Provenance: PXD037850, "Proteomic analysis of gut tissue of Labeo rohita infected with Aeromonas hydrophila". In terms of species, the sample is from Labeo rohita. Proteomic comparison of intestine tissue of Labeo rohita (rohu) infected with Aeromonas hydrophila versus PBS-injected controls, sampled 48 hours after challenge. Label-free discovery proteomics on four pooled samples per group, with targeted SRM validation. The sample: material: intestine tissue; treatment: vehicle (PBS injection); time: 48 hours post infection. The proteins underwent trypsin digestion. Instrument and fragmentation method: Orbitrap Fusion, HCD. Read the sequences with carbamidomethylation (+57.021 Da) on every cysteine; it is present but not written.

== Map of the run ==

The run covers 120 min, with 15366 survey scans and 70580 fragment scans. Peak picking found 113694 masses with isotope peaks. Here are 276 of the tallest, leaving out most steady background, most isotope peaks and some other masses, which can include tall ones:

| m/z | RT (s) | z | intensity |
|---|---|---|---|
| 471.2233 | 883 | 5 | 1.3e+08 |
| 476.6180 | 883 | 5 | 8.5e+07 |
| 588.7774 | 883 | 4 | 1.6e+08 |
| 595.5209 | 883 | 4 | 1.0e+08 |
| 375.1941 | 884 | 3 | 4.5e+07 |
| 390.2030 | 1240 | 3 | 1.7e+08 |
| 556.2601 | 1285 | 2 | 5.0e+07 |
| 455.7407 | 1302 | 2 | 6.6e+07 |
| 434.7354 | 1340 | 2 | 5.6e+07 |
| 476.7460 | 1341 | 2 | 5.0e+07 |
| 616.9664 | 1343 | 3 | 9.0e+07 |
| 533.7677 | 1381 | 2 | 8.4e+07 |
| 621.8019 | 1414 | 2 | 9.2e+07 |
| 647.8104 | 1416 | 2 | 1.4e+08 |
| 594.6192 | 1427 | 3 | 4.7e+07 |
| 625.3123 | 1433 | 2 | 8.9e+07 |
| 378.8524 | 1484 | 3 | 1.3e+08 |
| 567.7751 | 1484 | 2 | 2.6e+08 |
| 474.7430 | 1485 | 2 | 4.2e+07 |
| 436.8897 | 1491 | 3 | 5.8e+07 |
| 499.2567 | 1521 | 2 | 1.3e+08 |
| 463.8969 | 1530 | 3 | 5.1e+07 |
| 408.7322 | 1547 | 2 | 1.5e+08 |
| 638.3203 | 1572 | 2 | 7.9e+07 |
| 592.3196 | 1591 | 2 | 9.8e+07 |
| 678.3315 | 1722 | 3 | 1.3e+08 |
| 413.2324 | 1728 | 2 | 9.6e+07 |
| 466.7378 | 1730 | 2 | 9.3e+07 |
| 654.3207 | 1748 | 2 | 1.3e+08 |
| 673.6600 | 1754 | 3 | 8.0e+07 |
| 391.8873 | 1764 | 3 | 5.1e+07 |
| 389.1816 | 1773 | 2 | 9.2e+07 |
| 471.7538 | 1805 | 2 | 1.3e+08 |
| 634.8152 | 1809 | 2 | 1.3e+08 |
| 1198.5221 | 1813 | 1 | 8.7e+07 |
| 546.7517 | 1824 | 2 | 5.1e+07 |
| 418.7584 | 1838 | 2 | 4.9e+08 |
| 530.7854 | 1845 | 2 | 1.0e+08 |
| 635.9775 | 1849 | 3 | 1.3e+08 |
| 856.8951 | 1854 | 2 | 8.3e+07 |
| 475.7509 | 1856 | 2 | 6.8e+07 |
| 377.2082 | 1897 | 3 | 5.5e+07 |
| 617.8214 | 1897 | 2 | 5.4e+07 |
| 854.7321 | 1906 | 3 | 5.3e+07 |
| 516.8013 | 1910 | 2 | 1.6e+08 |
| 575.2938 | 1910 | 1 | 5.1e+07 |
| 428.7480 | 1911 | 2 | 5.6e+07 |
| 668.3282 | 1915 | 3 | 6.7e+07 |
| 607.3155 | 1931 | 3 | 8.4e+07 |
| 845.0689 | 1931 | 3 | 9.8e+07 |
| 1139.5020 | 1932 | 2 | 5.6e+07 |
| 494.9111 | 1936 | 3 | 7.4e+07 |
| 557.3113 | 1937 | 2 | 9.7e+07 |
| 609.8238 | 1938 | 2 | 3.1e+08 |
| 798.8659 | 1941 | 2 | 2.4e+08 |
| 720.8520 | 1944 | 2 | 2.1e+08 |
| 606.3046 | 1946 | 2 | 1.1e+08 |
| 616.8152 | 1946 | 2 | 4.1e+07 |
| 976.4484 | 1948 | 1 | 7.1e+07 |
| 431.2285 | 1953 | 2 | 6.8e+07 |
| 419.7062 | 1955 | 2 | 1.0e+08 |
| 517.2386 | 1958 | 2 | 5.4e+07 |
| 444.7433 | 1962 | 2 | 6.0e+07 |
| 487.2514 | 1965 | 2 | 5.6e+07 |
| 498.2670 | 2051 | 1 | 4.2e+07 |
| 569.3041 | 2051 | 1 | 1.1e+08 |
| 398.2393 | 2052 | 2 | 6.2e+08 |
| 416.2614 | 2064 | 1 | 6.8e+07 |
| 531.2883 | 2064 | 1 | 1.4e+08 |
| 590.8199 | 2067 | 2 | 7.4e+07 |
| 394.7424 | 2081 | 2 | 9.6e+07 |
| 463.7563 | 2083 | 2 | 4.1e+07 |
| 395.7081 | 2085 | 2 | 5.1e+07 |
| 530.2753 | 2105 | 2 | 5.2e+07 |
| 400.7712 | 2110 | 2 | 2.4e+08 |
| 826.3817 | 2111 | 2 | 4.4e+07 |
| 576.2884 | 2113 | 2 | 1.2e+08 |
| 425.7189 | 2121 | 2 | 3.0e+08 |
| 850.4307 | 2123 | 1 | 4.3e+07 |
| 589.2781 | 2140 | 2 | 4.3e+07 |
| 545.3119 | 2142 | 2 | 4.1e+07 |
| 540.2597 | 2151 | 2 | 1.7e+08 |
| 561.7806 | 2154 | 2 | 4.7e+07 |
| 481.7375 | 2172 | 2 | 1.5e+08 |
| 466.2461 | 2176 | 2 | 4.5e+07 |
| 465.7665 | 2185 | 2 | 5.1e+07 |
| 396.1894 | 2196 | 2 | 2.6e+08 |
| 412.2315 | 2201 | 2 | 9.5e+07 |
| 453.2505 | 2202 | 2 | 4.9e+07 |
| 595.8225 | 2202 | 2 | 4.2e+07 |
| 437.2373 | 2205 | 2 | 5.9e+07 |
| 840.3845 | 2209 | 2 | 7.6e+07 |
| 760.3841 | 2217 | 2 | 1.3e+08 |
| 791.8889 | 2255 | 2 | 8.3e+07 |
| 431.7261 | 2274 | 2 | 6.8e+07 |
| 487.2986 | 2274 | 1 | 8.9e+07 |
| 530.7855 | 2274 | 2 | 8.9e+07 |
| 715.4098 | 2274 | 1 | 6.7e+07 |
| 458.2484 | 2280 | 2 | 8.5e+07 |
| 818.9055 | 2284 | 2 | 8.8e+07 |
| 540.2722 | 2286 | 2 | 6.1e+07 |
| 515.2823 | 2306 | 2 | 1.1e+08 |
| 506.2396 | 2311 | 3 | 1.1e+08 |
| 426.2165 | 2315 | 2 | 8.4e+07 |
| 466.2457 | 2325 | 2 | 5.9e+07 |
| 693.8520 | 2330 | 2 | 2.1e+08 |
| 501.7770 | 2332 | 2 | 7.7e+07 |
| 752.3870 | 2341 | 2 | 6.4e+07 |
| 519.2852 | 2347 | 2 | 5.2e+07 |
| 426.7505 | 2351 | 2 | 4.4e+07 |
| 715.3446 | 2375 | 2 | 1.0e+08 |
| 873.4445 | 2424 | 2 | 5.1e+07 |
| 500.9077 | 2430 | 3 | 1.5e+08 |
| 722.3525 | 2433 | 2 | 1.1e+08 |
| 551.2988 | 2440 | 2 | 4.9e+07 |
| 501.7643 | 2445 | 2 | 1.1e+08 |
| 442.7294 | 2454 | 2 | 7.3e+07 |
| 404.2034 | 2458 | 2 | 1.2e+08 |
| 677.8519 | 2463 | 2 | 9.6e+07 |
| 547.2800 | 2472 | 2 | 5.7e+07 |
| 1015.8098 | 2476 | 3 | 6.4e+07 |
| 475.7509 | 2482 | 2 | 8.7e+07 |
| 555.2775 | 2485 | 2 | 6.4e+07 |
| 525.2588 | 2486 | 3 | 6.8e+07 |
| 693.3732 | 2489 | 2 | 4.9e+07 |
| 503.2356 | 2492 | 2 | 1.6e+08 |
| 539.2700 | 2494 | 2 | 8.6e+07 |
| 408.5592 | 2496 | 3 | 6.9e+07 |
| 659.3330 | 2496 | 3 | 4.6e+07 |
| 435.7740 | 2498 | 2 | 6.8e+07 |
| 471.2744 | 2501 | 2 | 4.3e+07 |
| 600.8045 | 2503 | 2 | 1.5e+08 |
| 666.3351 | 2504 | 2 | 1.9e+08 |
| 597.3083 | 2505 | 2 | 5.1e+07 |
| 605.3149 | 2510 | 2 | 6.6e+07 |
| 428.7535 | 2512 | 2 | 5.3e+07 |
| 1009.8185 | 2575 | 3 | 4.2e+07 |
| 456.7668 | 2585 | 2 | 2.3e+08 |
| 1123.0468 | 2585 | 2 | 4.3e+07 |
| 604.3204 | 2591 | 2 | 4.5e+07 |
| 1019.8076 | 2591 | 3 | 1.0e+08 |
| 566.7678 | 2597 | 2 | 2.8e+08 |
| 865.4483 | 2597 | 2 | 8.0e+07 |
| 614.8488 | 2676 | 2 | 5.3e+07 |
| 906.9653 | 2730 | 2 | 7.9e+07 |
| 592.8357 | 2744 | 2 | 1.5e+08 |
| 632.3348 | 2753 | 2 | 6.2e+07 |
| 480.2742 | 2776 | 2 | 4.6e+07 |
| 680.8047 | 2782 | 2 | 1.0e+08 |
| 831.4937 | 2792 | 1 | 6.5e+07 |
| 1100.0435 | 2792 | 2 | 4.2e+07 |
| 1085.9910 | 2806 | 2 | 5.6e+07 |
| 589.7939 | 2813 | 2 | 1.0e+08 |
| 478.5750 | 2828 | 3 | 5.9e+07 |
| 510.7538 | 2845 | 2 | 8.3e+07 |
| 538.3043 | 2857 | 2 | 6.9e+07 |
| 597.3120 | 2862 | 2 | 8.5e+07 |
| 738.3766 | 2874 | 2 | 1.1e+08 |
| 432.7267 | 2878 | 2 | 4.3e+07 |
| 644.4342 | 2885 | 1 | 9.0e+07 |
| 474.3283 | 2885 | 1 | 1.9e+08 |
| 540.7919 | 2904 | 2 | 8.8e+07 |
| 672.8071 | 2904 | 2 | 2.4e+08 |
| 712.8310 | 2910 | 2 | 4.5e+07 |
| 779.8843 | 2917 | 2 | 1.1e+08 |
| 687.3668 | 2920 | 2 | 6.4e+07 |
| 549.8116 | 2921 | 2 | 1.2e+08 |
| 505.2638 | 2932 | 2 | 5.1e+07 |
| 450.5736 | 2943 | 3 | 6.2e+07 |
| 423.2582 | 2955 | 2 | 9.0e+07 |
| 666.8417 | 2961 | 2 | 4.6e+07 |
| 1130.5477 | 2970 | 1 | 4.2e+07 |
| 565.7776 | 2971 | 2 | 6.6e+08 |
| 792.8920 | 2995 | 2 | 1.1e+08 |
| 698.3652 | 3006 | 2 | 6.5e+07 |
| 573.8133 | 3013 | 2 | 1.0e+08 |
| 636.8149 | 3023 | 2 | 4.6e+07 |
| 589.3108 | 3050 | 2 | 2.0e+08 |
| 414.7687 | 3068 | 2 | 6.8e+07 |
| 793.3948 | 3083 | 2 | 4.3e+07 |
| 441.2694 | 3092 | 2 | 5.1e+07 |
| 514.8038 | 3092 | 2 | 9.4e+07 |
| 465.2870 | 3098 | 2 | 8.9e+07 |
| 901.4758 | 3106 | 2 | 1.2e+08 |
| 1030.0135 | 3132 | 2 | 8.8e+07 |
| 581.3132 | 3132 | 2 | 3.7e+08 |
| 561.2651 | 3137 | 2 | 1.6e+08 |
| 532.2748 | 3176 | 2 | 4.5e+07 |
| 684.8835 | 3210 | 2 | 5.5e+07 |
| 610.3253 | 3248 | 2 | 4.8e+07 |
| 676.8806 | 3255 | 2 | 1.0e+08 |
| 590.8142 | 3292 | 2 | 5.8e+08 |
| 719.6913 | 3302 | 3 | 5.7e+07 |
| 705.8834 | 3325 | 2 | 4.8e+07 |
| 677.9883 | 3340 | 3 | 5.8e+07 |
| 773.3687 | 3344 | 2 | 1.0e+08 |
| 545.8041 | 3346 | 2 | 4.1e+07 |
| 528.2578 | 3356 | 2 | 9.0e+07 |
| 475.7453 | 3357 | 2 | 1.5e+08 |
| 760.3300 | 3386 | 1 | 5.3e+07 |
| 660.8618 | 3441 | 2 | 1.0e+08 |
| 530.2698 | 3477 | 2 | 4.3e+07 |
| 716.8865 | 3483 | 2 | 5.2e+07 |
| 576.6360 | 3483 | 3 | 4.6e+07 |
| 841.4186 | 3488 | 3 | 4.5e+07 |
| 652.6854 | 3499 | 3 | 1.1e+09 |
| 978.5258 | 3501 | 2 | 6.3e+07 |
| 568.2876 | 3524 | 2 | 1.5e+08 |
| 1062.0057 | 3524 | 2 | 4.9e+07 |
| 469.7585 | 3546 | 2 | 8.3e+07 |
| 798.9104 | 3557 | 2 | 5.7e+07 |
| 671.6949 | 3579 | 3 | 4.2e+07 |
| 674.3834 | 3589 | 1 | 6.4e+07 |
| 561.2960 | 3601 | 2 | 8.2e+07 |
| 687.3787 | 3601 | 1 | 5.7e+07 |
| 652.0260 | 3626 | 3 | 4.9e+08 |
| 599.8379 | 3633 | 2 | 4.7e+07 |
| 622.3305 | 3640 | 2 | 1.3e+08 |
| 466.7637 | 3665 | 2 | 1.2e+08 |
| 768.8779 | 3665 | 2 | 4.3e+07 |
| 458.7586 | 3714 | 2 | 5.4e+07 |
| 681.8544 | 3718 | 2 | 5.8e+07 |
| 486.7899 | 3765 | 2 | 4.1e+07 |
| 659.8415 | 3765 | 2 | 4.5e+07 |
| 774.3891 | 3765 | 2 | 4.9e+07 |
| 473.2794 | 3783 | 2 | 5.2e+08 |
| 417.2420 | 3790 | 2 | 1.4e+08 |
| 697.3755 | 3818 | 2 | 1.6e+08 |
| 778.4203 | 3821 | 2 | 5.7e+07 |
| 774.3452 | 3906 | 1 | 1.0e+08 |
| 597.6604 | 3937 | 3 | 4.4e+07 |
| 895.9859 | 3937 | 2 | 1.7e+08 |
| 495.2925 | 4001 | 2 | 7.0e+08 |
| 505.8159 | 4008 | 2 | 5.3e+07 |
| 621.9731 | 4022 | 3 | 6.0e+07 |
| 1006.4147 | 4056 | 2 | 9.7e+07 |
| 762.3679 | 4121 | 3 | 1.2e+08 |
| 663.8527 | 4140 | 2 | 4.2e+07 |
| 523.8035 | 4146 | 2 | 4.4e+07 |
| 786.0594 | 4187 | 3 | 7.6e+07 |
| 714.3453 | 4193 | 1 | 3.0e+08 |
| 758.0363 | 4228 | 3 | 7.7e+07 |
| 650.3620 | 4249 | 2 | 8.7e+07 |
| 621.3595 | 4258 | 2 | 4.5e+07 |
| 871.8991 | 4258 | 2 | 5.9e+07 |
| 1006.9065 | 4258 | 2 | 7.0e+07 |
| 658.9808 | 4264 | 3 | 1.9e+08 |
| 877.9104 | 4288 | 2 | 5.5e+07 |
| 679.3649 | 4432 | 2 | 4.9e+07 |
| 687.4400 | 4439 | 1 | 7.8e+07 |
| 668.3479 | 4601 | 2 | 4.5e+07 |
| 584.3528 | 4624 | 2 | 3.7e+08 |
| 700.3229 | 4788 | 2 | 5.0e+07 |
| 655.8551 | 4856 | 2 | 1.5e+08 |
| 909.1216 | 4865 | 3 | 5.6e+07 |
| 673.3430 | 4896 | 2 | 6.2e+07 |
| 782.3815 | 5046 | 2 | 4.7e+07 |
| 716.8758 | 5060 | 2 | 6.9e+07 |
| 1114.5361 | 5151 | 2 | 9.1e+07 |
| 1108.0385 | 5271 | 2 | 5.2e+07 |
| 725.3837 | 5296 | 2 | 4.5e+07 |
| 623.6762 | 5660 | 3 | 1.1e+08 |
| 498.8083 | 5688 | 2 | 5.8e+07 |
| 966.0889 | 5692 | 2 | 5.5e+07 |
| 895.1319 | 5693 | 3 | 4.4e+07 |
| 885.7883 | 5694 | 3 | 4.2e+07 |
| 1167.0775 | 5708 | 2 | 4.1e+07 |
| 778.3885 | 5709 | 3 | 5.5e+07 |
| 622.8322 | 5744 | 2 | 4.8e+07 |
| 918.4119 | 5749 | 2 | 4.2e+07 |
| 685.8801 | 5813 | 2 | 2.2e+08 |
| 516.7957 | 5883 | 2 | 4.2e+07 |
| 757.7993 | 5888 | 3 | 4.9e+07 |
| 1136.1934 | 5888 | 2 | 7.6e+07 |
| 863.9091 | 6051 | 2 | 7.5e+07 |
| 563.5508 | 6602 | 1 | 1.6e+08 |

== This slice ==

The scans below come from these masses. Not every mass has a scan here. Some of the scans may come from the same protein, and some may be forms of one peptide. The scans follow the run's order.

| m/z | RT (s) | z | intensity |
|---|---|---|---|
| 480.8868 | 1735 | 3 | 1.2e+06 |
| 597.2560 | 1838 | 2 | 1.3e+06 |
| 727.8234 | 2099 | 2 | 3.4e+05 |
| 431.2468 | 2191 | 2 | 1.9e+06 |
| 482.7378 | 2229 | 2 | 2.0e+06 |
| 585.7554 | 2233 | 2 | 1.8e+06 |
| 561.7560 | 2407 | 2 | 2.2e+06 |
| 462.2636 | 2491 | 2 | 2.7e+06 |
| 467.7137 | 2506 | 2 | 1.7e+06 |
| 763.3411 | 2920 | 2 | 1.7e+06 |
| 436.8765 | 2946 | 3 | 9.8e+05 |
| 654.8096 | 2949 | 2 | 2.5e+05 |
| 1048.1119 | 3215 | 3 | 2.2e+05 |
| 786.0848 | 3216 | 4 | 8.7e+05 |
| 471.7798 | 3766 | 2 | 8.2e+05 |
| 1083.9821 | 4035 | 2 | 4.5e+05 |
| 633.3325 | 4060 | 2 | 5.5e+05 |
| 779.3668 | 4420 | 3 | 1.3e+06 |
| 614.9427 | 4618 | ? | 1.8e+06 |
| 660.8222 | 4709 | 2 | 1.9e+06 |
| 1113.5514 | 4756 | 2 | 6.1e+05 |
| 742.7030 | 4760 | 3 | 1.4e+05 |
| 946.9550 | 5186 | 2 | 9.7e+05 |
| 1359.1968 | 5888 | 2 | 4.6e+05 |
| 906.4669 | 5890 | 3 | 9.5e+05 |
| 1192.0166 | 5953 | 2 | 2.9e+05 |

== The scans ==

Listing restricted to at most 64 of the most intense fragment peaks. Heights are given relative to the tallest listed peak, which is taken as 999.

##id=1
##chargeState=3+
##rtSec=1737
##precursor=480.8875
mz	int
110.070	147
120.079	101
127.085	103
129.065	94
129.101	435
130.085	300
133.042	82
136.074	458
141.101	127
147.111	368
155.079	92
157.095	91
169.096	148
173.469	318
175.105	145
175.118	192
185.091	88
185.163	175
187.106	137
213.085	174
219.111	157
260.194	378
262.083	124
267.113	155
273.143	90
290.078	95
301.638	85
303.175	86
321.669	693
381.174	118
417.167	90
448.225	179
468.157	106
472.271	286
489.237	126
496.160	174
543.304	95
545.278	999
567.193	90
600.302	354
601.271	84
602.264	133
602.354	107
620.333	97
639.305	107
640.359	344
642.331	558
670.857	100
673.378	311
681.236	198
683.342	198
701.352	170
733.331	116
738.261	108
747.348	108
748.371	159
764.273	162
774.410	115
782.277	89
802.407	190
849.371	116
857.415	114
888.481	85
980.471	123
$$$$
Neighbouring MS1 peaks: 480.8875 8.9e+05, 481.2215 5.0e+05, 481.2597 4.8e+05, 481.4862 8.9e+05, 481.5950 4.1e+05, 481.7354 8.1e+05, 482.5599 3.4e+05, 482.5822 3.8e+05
Peak annotations:
545.28	y4+
321.67	y5++
642.33	y5+
681.24	b7-NH3+
175.12	y1+
448.23	y3+
496.16	b4-NH3+
110.07	immonium H
857.42	y8+
273.14	y4++
567.19	b5-NH3+
782.28	b8-NH3+
133.04	immonium C(cam)
Likeliest peptide: QCSHAGGTPPSWR
Est. probability: 0.90
Close rivals: none close
Source protein: Mucin-2 (H4Q32_018639, A0ABQ8LCS0)

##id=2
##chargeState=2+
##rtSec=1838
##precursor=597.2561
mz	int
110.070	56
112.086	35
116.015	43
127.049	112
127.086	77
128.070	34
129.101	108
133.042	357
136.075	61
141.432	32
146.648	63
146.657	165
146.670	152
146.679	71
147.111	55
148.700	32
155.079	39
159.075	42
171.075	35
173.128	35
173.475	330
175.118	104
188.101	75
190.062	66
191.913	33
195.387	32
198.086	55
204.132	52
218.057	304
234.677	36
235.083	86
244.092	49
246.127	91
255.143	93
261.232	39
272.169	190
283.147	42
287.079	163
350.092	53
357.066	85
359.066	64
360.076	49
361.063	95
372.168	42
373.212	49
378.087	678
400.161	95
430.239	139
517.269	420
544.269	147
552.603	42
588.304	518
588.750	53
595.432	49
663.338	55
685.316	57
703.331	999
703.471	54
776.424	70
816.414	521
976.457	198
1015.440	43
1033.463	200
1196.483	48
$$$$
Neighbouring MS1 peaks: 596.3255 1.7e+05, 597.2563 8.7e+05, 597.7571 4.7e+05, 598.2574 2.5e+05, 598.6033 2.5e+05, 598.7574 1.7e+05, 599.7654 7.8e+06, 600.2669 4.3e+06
Peak annotations:
703.33	y7+
378.09	b3+
816.41	y8+
588.30	y6+
517.27	y5+
133.04	a1+
218.06	b2+
1033.46	y10+
272.17	y2+
430.24	y4+
175.12	y1+
255.14	y2-NH3+
190.06	a2+
685.32	y7-H2O+
350.09	a3+
373.21	y3+
360.08	b3-H2O+
159.08	int AS
112.09	immonium R-NH3
Likeliest peptide: CGCLDASGTPR
Est. probability: 0.99
Close rivals: none close
Source protein: Mucin-2 (H4Q32_018639, A0ABQ8LCS0)

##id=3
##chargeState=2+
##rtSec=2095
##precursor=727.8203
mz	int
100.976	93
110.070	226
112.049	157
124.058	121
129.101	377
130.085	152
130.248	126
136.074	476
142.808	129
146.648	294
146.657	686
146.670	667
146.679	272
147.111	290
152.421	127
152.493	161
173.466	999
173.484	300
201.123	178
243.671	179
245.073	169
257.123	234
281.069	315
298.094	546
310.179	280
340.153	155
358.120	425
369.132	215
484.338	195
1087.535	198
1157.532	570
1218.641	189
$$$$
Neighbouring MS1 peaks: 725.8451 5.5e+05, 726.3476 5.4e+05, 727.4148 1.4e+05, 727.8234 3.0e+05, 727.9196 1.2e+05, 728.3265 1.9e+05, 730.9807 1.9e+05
Peak annotations:
1157.53	y10+
298.09	b2+
136.07	immonium Y
129.10	y1-H2O+
147.11	y1+
310.18	y2+
110.07	immonium H
369.13	b3+
130.09	y1-NH3+
Likeliest peptide: CHATVNPDSYYK
Est. probability: 0.90
Close rivals: none close
Source protein: Mucin-2 (H4Q32_018639, A0ABQ8LCS0)

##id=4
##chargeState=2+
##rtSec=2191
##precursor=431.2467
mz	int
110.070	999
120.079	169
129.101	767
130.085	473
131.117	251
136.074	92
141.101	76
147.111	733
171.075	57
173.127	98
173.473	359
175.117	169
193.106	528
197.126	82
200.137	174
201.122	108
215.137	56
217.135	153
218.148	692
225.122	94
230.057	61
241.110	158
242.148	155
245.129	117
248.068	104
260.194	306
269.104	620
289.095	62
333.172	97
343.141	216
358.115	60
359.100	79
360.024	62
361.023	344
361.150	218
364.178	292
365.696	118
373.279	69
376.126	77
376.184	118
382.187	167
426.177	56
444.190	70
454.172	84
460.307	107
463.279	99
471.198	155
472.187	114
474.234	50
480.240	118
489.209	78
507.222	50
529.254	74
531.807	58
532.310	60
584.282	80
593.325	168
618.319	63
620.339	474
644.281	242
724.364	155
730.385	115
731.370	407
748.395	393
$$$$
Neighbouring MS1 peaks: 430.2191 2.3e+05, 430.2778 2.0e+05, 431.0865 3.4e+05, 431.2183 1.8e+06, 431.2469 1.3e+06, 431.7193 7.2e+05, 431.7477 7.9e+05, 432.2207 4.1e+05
Peak annotations:
129.10	y1-H2O+
147.11	y1+
620.34	y5+
130.09	y1-NH3+
731.37	y6-NH3+
748.40	y6+
260.19	y2+
361.15	int CSI
343.14	int CSI-H2O
242.15	b2+
471.20	b4-H2O+
365.70	y6-H2O++
730.39	y6-H2O+
472.19	b4-NH3+
460.31	y4+
225.12	b2-NH3+
584.28	b5-H2O+
489.21	b4+
376.13	int QCS
373.28	y3+
358.12	int QCS-H2O
474.23	int CSII
Likeliest peptide: IQCSIIK
Est. probability: 0.99
Close rivals: none close
Source protein: Mucin-2 (H4Q32_018639, A0ABQ8LCS0)
Probable co-eluting peptide: HMLFDAK (2+), giving y2+ 218.15, b2+ 269.10, y3+ 333.17, b3+ 382.19, y4+ 480.24, b4+ 529.25, y5+ 593.33, b5+ 644.28, y6+ 724.36

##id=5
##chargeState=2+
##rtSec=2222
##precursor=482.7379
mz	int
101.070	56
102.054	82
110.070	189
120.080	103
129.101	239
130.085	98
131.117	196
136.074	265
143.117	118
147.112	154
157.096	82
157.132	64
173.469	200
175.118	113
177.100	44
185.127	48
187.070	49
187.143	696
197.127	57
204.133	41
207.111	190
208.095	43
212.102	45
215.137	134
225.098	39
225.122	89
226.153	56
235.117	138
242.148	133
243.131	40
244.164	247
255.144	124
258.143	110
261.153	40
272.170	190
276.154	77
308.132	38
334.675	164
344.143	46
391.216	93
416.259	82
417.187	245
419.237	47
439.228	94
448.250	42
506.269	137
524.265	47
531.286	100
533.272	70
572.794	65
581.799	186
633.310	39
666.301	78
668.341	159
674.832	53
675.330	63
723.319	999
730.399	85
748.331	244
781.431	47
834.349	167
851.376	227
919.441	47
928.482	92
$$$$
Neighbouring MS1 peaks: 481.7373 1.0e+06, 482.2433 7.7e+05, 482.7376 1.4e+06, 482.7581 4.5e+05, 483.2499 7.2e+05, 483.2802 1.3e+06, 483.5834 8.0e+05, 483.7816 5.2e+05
Peak annotations:
723.32	y6+
417.19	y7-H2O++
851.38	y7+
272.17	y2+
834.35	y7-NH3+
506.27	y4+
242.15	b2+
255.14	y2-NH3+
175.12	y1+
120.08	immonium F
225.12	b2-NH3+
666.30	y5+
101.07	immonium Q
419.24	y3+
Likeliest peptide: IQGCSFPR
Est. probability: 0.99
Close rivals: none close
Source protein: Mucin-2 (H4Q32_018639, A0ABQ8LCS0)

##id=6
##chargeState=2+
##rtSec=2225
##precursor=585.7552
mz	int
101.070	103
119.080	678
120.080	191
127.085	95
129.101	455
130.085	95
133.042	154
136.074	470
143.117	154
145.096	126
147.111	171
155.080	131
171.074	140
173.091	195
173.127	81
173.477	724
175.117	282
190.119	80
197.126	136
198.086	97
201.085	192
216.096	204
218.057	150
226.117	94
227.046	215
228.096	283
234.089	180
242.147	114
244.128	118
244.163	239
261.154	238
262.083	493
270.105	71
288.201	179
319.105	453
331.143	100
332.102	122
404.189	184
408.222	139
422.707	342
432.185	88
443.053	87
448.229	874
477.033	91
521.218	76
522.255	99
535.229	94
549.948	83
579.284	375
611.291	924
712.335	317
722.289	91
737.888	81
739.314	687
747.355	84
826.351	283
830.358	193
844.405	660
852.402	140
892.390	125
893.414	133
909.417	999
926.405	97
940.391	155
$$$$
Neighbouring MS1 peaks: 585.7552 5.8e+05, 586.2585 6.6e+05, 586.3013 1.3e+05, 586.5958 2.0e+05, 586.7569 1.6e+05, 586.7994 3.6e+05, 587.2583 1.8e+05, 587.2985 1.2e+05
Peak annotations:
909.42	y8+
739.31	y6+
262.08	b2+
129.10	y1-H2O+
319.11	b3+
579.28	y5+
261.15	y2+
120.08	immonium F
234.09	a2+
147.11	y1+
133.04	immonium C(cam)
852.40	y7+
408.22	y3+
892.39	y8-NH3+
332.10	int CGN
244.13	y2-NH3+
331.14	int CGI
130.09	y1-NH3+
535.23	y9++
722.29	y6-NH3+
432.19	b4+
Likeliest peptide: TCGICGNFNK
Est. probability: 0.99
Close rivals: none close
Source protein: Mucin-2 (H4Q32_018639, A0ABQ8LCS0)

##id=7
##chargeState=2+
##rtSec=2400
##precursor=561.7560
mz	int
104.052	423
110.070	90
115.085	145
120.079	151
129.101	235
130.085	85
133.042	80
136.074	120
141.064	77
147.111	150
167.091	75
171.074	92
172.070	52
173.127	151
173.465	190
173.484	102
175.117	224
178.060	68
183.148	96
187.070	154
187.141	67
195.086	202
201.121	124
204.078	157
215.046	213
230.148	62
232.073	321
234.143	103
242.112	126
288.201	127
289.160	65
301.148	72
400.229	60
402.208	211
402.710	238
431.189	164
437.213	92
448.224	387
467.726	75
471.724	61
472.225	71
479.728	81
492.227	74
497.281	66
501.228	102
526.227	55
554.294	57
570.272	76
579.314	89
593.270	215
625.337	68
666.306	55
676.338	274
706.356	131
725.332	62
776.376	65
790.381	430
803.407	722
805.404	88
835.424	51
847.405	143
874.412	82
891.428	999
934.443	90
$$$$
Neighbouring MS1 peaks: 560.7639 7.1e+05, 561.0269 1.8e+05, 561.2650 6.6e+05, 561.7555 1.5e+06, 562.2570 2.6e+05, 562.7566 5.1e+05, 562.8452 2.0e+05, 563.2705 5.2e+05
Peak annotations:
891.43	y7+
790.38	y6+
232.07	b2+
676.34	y5+
175.12	y1+
204.08	a2+
288.20	y2+
437.21	y7-H2O++
133.04	immonium C(cam)
526.23	y8++
Likeliest peptide: ACTNDLCLR
Est. probability: 0.95
Close rivals: none close
Source protein: Mucin-2 (H4Q32_018639, A0ABQ8LCS0)
Probable co-eluting peptide: ADMPLTEESK (2+), giving y1+ 147.11, b2+ 187.07, y2+ 234.14, y4+ 492.23, y5+ 593.27, y6+ 706.36, y7+ 803.41, y8+ 934.44

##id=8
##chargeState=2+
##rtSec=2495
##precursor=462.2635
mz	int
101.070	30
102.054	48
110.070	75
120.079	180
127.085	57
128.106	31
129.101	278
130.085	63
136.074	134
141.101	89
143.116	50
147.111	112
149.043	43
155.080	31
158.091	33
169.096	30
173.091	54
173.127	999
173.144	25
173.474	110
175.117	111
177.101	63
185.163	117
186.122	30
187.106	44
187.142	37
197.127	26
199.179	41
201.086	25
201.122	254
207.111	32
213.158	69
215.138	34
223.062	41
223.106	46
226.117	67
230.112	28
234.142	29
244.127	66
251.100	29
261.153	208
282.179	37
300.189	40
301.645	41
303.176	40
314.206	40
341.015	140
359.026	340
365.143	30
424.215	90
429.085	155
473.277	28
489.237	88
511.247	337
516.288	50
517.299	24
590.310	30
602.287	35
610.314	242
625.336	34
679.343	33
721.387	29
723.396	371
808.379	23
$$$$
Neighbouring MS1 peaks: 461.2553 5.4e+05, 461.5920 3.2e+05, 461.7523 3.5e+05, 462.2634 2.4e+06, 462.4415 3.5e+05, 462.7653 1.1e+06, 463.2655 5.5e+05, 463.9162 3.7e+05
Peak annotations:
173.13	a2+
723.40	y6+
511.25	y4+
129.10	y1-H2O+
201.12	b2+
610.31	y5+
261.15	y2+
136.07	immonium Y
185.16	int IV-CO
147.11	y1+
424.22	y3+
213.16	int IV
244.13	y2-NH3+
130.09	y1-NH3+
223.11	int SY-CO
187.11	int VS
314.21	b3+
300.19	int IVS
282.18	int IVS-H2O
169.10	int VS-H2O
365.14	int SYN
251.10	int SY
Likeliest peptide: SIIVSYNK
Est. probability: 0.99
Close rivals: none close
Source protein: Mucin-2 (H4Q32_018639, A0ABQ8LCS0)

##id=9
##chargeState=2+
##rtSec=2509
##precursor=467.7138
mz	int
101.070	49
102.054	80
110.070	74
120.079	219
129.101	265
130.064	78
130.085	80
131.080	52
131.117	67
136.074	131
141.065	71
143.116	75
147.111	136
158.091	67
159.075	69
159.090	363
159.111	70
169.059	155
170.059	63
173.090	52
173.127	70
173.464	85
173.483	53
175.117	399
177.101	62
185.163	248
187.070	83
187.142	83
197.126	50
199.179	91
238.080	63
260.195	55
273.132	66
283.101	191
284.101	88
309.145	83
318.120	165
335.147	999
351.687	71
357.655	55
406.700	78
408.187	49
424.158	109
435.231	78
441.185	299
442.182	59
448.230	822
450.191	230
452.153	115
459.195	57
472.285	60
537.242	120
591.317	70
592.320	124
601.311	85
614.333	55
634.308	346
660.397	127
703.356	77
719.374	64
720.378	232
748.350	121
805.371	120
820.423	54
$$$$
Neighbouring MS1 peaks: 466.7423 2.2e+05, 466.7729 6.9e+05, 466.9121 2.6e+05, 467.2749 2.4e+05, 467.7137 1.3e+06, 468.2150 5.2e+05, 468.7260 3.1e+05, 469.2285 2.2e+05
Peak annotations:
335.15	y2+
448.23	y3+
175.12	y1+
159.09	immonium W
634.31	y4+
283.10	b3-H2O+
318.12	y2-NH3+
169.06	b2-H2O+
748.35	y5+
805.37	y6+
187.07	b2+
309.15	y4-NH3++
102.05	a1+
159.08	a2+
158.09	y1-NH3+
459.20	prec-NH3++
Likeliest peptide: EGNWICR
Est. probability: 0.99
Close rivals: none close
Source protein: Mucin-2 (H4Q32_018639, A0ABQ8LCS0)

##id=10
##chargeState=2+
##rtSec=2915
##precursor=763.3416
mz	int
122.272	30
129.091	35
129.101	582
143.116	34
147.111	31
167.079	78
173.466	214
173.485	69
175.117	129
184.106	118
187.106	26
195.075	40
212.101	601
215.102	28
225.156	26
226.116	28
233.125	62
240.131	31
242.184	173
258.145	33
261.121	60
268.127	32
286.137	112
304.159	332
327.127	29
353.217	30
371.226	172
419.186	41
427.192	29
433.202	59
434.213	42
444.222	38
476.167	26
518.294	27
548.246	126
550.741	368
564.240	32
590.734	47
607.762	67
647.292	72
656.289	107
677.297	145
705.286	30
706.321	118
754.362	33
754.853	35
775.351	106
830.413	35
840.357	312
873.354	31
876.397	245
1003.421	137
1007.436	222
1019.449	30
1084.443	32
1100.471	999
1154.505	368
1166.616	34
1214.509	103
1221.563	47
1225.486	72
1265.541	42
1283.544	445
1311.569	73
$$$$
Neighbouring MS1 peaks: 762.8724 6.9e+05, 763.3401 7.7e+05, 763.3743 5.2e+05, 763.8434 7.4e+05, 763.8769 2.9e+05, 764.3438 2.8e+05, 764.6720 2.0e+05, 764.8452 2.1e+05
Peak annotations:
1100.47	y8+
550.74	y8++
840.36	y6+
677.30	y5+
1003.42	y7+
175.12	y1+
656.29	y10++
1214.51	y9+
1311.57	y10+
607.76	y9++
434.21	y3+
705.29	y11-NH3++
327.13	int DPN
215.10	b2+
187.11	a2+
Likeliest peptide: VDPNPYYENCVR
Est. probability: 0.99
Close rivals: none close
Source protein: Mucin-2 (H4Q32_018639, A0ABQ8LCS0)

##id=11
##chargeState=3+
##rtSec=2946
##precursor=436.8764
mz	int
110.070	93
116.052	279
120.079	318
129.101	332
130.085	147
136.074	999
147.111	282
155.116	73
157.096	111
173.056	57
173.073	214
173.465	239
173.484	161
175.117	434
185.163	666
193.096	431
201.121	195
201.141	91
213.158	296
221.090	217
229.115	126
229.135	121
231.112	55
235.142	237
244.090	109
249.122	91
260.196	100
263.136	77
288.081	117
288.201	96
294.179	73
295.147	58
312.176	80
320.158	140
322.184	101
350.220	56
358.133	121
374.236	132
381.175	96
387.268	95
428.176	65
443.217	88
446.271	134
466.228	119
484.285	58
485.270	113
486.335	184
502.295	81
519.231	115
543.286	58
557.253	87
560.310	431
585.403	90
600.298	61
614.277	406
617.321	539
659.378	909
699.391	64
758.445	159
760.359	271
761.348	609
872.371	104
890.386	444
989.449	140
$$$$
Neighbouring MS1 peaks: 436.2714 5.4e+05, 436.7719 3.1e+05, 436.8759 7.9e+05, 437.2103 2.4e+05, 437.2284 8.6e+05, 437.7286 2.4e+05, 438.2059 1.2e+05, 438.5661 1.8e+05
Peak annotations:
136.07	immonium Y
761.35	y6+
890.39	y7+
175.12	y1+
614.28	y5+
129.10	a2+
120.08	immonium F
989.45	y8+
320.16	b3+
157.10	b2+
872.37	y7-H2O+
381.18	y6++
110.07	immonium H
443.22	y3+
557.25	y4+
312.18	y2+
295.15	y2-NH3+
Likeliest peptide: VGYVEFGNMHR
Est. probability: 0.99
Close rivals: none close
Source protein: Mucin-2 (H4Q32_018639, A0ABQ8LCS0)
Probable co-eluting peptide: IVVNLTGR (2+), giving b2+ 213.16, y4+ 446.27, y5+ 560.31, y6+ 659.38, y7+ 758.45

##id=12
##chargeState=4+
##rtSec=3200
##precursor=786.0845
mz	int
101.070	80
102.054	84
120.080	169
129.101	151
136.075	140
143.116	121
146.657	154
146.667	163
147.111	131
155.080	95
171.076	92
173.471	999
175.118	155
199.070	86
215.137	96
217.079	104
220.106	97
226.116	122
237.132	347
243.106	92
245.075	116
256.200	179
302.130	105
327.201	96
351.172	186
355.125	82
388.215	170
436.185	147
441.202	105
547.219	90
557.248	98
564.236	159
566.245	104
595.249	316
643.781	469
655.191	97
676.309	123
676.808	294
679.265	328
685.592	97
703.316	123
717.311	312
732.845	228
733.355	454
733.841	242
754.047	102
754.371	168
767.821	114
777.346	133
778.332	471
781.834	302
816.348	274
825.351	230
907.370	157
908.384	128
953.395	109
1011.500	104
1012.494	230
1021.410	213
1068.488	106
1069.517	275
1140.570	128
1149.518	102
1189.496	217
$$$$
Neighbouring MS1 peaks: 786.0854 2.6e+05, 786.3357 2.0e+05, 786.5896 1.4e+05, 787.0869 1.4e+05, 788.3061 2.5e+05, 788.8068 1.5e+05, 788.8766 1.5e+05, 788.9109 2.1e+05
Peak annotations:
778.33	y6+
643.78	b11++
237.13	b2+
679.27	y5+
595.25	b10++
717.31	b12++
781.83	b13++
816.35	b14-H2O++
825.35	b14++
1189.50	b10+
1021.41	y8+
351.17	b3+
120.08	immonium F
564.24	y4+
907.37	y7+
129.10	y1-H2O+
436.19	y3+
147.11	y1+
302.13	int SVD
566.25	y9-H2O++
547.22	y4-NH3+
102.05	immonium E
101.07	immonium Q
Likeliest peptide: VHNPTHVCEDPFESVDEQNEVDQCEK
Est. probability: 0.99
Close rivals: none close
Source protein: Mucin-2 (H4Q32_018639, A0ABQ8LCS0)

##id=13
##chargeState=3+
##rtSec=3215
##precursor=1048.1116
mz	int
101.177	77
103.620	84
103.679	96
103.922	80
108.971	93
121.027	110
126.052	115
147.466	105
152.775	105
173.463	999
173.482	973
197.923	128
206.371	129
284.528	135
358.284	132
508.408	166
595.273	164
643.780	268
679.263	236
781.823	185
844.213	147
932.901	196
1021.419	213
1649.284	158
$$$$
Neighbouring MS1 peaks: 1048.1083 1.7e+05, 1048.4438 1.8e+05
Peak annotations:
643.78	b11++
679.26	y5+
1021.42	y8+
781.82	b13++
Likeliest peptide: VHNPTHVCEDPFESVDEQNEVDQCEK with an M+1 precursor
Est. probability: 0.60
Close rivals: none close
Source protein: Mucin-2 (H4Q32_018639, A0ABQ8LCS0), if the peptide is right

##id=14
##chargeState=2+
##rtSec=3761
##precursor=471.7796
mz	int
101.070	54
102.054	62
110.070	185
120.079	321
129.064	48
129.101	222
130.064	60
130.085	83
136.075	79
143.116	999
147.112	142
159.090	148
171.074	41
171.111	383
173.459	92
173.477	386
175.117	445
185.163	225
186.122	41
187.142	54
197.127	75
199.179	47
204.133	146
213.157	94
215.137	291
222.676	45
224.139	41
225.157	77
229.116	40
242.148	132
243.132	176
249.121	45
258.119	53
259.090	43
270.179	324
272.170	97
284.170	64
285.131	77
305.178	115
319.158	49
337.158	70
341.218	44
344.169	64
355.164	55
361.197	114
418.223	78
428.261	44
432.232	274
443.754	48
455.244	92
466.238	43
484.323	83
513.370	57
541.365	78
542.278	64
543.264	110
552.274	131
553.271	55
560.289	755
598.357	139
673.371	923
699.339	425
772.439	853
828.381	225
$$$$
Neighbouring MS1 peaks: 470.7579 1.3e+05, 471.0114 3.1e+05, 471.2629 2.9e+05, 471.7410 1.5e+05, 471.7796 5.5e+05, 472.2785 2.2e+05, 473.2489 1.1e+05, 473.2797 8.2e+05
Peak annotations:
143.12	a2+
673.37	y5+
772.44	y6+
560.29	y4+
175.12	y1+
171.11	b2+
270.18	b3+
432.23	y3+
185.16	int IV-CO
159.09	immonium W
242.15	int LQ
361.20	y2+
543.26	y4-NH3+
213.16	int IV
542.28	y4-H2O+
344.17	y2-NH3+
101.07	immonium Q
258.12	int AW
341.22	int VLQ
Likeliest peptide: GIVLQAWR
Est. probability: 0.99
Close rivals: none close
Source protein: Mucin-2 (H4Q32_018639, A0ABQ8LCS0)

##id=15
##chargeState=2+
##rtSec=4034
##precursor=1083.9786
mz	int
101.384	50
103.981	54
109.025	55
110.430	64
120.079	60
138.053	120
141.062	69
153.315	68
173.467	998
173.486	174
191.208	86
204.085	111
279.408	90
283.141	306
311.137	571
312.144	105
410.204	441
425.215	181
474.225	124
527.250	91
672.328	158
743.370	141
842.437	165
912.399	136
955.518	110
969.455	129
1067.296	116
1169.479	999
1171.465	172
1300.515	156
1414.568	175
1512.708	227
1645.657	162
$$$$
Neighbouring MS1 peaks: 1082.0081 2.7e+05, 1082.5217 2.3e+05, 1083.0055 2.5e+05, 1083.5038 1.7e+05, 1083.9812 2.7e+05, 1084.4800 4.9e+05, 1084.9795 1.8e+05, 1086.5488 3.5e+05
Peak annotations:
1169.48	y11+
311.14	b2+
410.20	b3+
283.14	a2+
1414.57	y13+
1300.52	y12+
912.40	y9+
120.08	immonium F
Likeliest peptide: FYVITENMPCGTTGTTCSK
Est. probability: 0.90
Close rivals: none close
Source protein: Mucin-2 (H4Q32_018639, A0ABQ8LCS0)

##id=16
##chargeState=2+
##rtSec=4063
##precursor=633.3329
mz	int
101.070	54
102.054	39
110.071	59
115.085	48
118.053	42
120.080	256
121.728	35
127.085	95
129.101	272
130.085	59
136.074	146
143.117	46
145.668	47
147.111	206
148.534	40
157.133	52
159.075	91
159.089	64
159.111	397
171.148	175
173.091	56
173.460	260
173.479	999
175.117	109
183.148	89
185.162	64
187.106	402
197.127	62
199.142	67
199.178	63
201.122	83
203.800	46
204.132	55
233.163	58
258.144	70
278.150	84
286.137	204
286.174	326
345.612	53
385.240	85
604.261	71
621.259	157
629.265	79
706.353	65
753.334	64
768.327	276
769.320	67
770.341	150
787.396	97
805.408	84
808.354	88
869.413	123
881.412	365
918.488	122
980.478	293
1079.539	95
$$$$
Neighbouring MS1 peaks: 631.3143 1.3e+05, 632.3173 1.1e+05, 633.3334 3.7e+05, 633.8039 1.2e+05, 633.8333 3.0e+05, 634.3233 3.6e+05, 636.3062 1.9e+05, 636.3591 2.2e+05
Peak annotations:
187.11	b2+
159.11	a2+
881.41	y7+
286.17	b3+
980.48	y8+
768.33	y6+
129.10	y1-H2O+
120.08	immonium F
147.11	y1+
621.26	y5+
1079.54	y9+
385.24	b4+
278.15	y2+
130.09	y1-NH3+
Likeliest peptide: SVVVLFNNDMK
Est. probability: 0.99
Close rivals: none close
Source protein: Mucin-2 (H4Q32_018639, A0ABQ8LCS0)

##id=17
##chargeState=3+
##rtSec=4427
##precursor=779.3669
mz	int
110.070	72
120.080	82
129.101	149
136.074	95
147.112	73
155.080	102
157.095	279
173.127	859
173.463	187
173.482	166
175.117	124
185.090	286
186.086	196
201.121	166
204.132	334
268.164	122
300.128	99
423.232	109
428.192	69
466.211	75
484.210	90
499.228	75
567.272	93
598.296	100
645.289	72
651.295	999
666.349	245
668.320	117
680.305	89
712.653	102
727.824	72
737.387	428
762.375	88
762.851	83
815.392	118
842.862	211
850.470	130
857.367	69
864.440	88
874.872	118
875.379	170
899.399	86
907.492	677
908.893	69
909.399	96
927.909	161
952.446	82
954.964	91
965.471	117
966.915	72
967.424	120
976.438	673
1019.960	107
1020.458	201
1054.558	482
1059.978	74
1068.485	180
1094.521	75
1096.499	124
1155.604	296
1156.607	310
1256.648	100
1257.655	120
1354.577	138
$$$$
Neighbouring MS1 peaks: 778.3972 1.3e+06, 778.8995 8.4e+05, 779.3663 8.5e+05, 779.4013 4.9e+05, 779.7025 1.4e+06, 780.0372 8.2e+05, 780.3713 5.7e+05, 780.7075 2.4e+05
Peak annotations:
651.30	y6-NH3+
173.13	a2+
976.44	y18++
204.13	y2+
185.09	int PS
157.10	int PS-CO
842.86	y15++
1020.46	y19++ isotope
1068.49	y20++
201.12	b2+
927.91	y17++
129.10	y1-H2O+
1354.58	y12+
1096.50	y10+
268.16	int PGL
967.42	y18-H2O++
815.39	y7+
668.32	y6+
1019.96	y19++
155.08	int PG
712.65	y20+++
598.30	int PGLCAV
567.27	y5+
680.31	y19+++
899.40	y16++
762.85	y14++
120.08	immonium F
952.45	y8+
499.23	int PGLCA
1059.98	y20-NH3++
147.11	y1+
110.07	immonium H
428.19	int PGLC
Likeliest peptide: SIPSPGLCAVEEGSHFTTFDGK
Est. probability: 0.99
Close rivals: none close
Source protein: Mucin-2 (H4Q32_018639, A0ABQ8LCS0)
Probable co-eluting peptide: ANNTTFGLASGVFTR (2+), giving y1+ 175.12, b2+ 186.09, b3+ 300.13, y3+ 423.23, y6+ 666.35, y7+ 737.39, y8+ 850.47, y9+ 907.49, y10+ 1054.56, y11+ 1155.60, y12+ 1256.65

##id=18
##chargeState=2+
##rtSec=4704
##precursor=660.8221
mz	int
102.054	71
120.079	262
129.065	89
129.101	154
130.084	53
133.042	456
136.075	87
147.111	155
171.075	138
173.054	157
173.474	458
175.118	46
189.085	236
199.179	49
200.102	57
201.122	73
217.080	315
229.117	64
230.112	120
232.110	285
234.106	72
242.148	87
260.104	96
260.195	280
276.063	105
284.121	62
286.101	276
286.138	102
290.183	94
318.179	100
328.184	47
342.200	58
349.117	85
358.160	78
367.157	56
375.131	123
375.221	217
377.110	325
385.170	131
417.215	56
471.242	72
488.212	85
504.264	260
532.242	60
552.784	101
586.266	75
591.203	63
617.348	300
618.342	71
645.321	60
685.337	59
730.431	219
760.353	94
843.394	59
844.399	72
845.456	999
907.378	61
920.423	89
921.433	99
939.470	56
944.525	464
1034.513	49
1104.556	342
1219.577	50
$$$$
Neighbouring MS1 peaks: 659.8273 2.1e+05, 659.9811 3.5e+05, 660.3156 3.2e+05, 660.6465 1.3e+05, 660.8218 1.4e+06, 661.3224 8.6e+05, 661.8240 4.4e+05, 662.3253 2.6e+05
Peak annotations:
845.46	y7+
944.53	y8+
133.04	immonium C(cam)
1104.56	y9+
377.11	b3+
217.08	b2+
617.35	y5+
232.11	int CV-CO
260.20	y2+
504.26	y4+
189.09	a2+
730.43	y6+
375.22	y3+
147.11	y1+
129.10	y1-H2O+
375.13	int DCV
276.06	int DC
552.78	y9++
260.10	int CV
349.12	a3+
488.21	int CVDL
358.16	int LED
201.12	int DL-CO
471.24	int DLLE
102.05	immonium E
229.12	int DL
591.20	b5+
342.20	int DLL
130.08	y1-NH3+
1219.58	y10+
328.18	int VDL
Likeliest peptide: TDCVDLLEDLK
Est. probability: 0.99
Close rivals: none close
Source protein: Mucin-2 (H4Q32_018639, A0ABQ8LCS0)

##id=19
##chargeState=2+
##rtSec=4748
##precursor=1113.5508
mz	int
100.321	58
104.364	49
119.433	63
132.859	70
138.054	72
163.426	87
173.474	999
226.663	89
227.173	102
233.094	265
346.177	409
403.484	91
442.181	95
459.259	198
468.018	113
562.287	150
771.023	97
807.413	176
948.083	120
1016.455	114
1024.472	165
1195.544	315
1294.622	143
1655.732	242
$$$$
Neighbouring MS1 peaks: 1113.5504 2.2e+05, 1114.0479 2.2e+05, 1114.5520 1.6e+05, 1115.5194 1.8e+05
Peak annotations:
346.18	b3+
1195.54	y12+
233.09	b2+
459.26	b4+
807.41	y8+
562.29	y5+
1294.62	y13+
Likeliest peptide: TMLLLSDGTVTATDTGSGPNFK
Est. probability: 0.90
Close rivals: none close
Source protein: Mucin-2 (H4Q32_018639, A0ABQ8LCS0)

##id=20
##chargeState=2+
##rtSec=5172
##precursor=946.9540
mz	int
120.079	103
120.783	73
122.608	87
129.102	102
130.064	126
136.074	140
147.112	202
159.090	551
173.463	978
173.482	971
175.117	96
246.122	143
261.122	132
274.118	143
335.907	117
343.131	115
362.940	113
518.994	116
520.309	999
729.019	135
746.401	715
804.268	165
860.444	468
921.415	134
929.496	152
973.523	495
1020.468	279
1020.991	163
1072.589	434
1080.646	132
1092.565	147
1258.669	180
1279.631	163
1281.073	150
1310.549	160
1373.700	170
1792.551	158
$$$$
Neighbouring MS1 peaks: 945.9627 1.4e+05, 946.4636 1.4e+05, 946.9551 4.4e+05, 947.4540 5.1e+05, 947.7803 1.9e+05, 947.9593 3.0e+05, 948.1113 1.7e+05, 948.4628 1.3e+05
Peak annotations:
520.31	y4+
746.40	y6+
159.09	immonium W
973.52	y8+
860.44	y7+
1072.59	y9+
147.11	y1+
1258.67	y10+
804.27	b6-NH3+
246.12	a2+
274.12	b2+
136.07	immonium Y
261.12	int PY
129.10	y1-H2O+
Likeliest peptide: WSSCNWVLNPEPYIK
Est. probability: 0.99
Close rivals: none close
Source protein: Mucin-2 (H4Q32_018639, A0ABQ8LCS0)

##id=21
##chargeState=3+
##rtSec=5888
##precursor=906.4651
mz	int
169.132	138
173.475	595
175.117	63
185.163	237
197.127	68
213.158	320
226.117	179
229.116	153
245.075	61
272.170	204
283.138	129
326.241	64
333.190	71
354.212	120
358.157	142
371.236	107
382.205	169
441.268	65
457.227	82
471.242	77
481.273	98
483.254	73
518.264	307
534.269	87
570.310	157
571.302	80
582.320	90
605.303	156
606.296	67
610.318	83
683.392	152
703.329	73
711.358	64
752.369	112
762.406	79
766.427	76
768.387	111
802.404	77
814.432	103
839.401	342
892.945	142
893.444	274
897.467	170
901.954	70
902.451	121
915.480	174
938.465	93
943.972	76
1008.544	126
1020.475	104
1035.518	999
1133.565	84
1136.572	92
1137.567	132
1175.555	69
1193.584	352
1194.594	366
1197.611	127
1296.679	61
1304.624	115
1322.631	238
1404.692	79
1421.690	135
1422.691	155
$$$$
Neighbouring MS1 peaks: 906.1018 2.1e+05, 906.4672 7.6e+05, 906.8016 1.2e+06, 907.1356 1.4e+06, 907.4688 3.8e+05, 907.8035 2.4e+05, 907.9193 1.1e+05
Peak annotations:
1035.52	y9+
1194.59	y11+ isotope
1193.58	y11+
839.40	y7+
213.16	b2+
518.26	y9++
893.44	y17-NH3++
1322.63	y12+
185.16	a2+
226.12	int PQ
915.48	b8+
897.47	b8-H2O+
382.21	int PQGV
570.31	b5+
605.30	y5+
1422.69	y13+ isotope
229.12	int LD
683.39	b6+
358.16	int LDE
892.95	y17-H2O++
169.13	int PV-CO
1421.69	y13+
283.14	int PQG
1197.61	b11+
902.45	y17++ isotope
1304.62	y12-H2O+
752.37	y6+
814.43	b7+
481.27	int PQGVV
938.47	y8+
1136.57	y10+
534.27	y4+
610.32	int PQGVVE
471.24	int LLDE
943.97	y18-NH3++
333.19	y2+
901.95	y17++
197.13	int PV
441.27	b4+
326.24	b3+
711.36	y13++
1296.68	b12+
245.08	int DE
Likeliest peptide: VLLDELMTPQGVVEGTPVSFANSWK
Est. probability: 0.99
Close rivals: none close
Source protein: Mucin-2 (H4Q32_018639, A0ABQ8LCS0)

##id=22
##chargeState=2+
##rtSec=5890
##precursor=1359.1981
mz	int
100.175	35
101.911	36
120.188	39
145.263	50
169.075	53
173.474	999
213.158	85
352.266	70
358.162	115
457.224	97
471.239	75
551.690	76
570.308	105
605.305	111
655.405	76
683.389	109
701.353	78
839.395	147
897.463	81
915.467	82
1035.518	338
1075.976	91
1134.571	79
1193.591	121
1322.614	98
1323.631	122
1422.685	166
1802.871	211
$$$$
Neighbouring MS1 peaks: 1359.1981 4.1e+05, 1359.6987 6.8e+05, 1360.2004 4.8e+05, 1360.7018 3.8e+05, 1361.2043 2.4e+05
Same neutral mass as scan 21, in a different charge state and at about the same time. Shared peaks include scan 21's b5+, b6+, b8+, y5+, y7+, y9+, y11+ and y12+.
Peak annotations:
1035.52	y9+
1802.87	y17+
839.40	y7+
1193.59	y11+
605.31	y5+
683.39	b6+
570.31	b5+
1322.61	y12+
213.16	b2+
915.47	b8+
897.46	b8-H2O+
471.24	int LLDE
Likeliest peptide: VLLDELMTPQGVVEGTPVSFANSWK
Est. probability: 0.90
Close rivals: none close
Source protein: Mucin-2 (H4Q32_018639, A0ABQ8LCS0)

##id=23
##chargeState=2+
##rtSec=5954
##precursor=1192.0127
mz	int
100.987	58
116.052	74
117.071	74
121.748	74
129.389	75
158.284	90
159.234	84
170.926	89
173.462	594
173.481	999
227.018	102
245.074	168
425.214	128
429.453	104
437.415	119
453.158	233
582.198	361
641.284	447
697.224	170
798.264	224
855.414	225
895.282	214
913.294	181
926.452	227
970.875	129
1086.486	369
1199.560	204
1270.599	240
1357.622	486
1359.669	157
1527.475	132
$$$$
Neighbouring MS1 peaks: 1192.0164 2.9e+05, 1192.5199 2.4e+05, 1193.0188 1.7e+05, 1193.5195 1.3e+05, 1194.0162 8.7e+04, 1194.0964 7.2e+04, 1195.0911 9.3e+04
Peak annotations:
1357.62	y12+
641.28	y5+
1086.49	y9+
582.20	b5+
1270.60	y11+
453.16	b4+
926.45	y8+
855.41	y7+
798.26	b7+
895.28	b8-H2O+
1199.56	y10+
913.29	b8+
697.22	b6+
245.07	int ED
425.21	y3+
Likeliest peptide: [Gln->pyro-Glu]-QPEDEDTDISALCATLSEYSR
Est. probability: 0.99
Close rivals: none close
Source protein: Mucin-2 (H4Q32_018639, A0ABQ8LCS0)

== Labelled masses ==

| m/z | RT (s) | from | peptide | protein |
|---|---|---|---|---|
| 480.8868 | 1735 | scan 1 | QCSHAGGTPPSWR | Mucin-2 (A0ABQ8LCS0) |
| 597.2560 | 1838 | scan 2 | CGCLDASGTPR | Mucin-2 (A0ABQ8LCS0) |
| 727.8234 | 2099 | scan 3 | CHATVNPDSYYK | Mucin-2 (A0ABQ8LCS0) |
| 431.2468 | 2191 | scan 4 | IQCSIIK | Mucin-2 (A0ABQ8LCS0) |
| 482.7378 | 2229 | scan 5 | IQGCSFPR | Mucin-2 (A0ABQ8LCS0) |
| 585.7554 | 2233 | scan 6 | TCGICGNFNK | Mucin-2 (A0ABQ8LCS0) |
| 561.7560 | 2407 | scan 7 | ACTNDLCLR | Mucin-2 (A0ABQ8LCS0) |
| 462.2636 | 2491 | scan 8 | SIIVSYNK | Mucin-2 (A0ABQ8LCS0) |
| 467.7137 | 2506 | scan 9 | EGNWICR | Mucin-2 (A0ABQ8LCS0) |
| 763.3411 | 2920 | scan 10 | VDPNPYYENCVR | Mucin-2 (A0ABQ8LCS0) |
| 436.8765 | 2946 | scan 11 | VGYVEFGNMHR | Mucin-2 (A0ABQ8LCS0) |
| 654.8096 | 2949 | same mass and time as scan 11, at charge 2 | VGYVEFGNMHR | Mucin-2 (A0ABQ8LCS0) |
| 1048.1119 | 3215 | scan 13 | VHNPTHVCEDPFESVDEQNEVDQCEK with an M+1 precursor (uncertain) | Mucin-2 (A0ABQ8LCS0), if the peptide is right |
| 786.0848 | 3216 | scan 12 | VHNPTHVCEDPFESVDEQNEVDQCEK | Mucin-2 (A0ABQ8LCS0) |
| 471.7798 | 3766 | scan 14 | GIVLQAWR | Mucin-2 (A0ABQ8LCS0) |
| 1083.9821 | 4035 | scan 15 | FYVITENMPCGTTGTTCSK | Mucin-2 (A0ABQ8LCS0) |
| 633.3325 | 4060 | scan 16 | SVVVLFNNDMK | Mucin-2 (A0ABQ8LCS0) |
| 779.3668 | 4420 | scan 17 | SIPSPGLCAVEEGSHFTTFDGK | Mucin-2 (A0ABQ8LCS0) |
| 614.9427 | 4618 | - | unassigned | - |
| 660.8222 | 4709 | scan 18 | TDCVDLLEDLK | Mucin-2 (A0ABQ8LCS0) |
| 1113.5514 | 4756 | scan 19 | TMLLLSDGTVTATDTGSGPNFK | Mucin-2 (A0ABQ8LCS0) |
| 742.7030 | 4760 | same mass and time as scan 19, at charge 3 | TMLLLSDGTVTATDTGSGPNFK | Mucin-2 (A0ABQ8LCS0) |
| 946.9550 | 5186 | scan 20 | WSSCNWVLNPEPYIK | Mucin-2 (A0ABQ8LCS0) |
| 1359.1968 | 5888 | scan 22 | VLLDELMTPQGVVEGTPVSFANSWK | Mucin-2 (A0ABQ8LCS0) |
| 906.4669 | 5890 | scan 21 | VLLDELMTPQGVVEGTPVSFANSWK | Mucin-2 (A0ABQ8LCS0) |
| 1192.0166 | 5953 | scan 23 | [Gln->pyro-Glu]-QPEDEDTDISALCATLSEYSR | Mucin-2 (A0ABQ8LCS0) |

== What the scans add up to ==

- Scans 1, 2, 3, 4, 5, 6, 7, 8, 9, 10, 11, 12, 14, 15, 16, 17, 18, 19, 20, 21, 22 and 23: 21 peptides of Mucin-2 (H4Q32_018639, A0ABQ8LCS0). These scans cover residues 184-220, 223-291, 305-333, 374-384, 452-486, 529-540, 571-578, 684-691, 790-808, 817-838, 939-945, 956-967, 1812-1819 and 2061-2071 of its 2402 residues. Scan 13 may belong here too.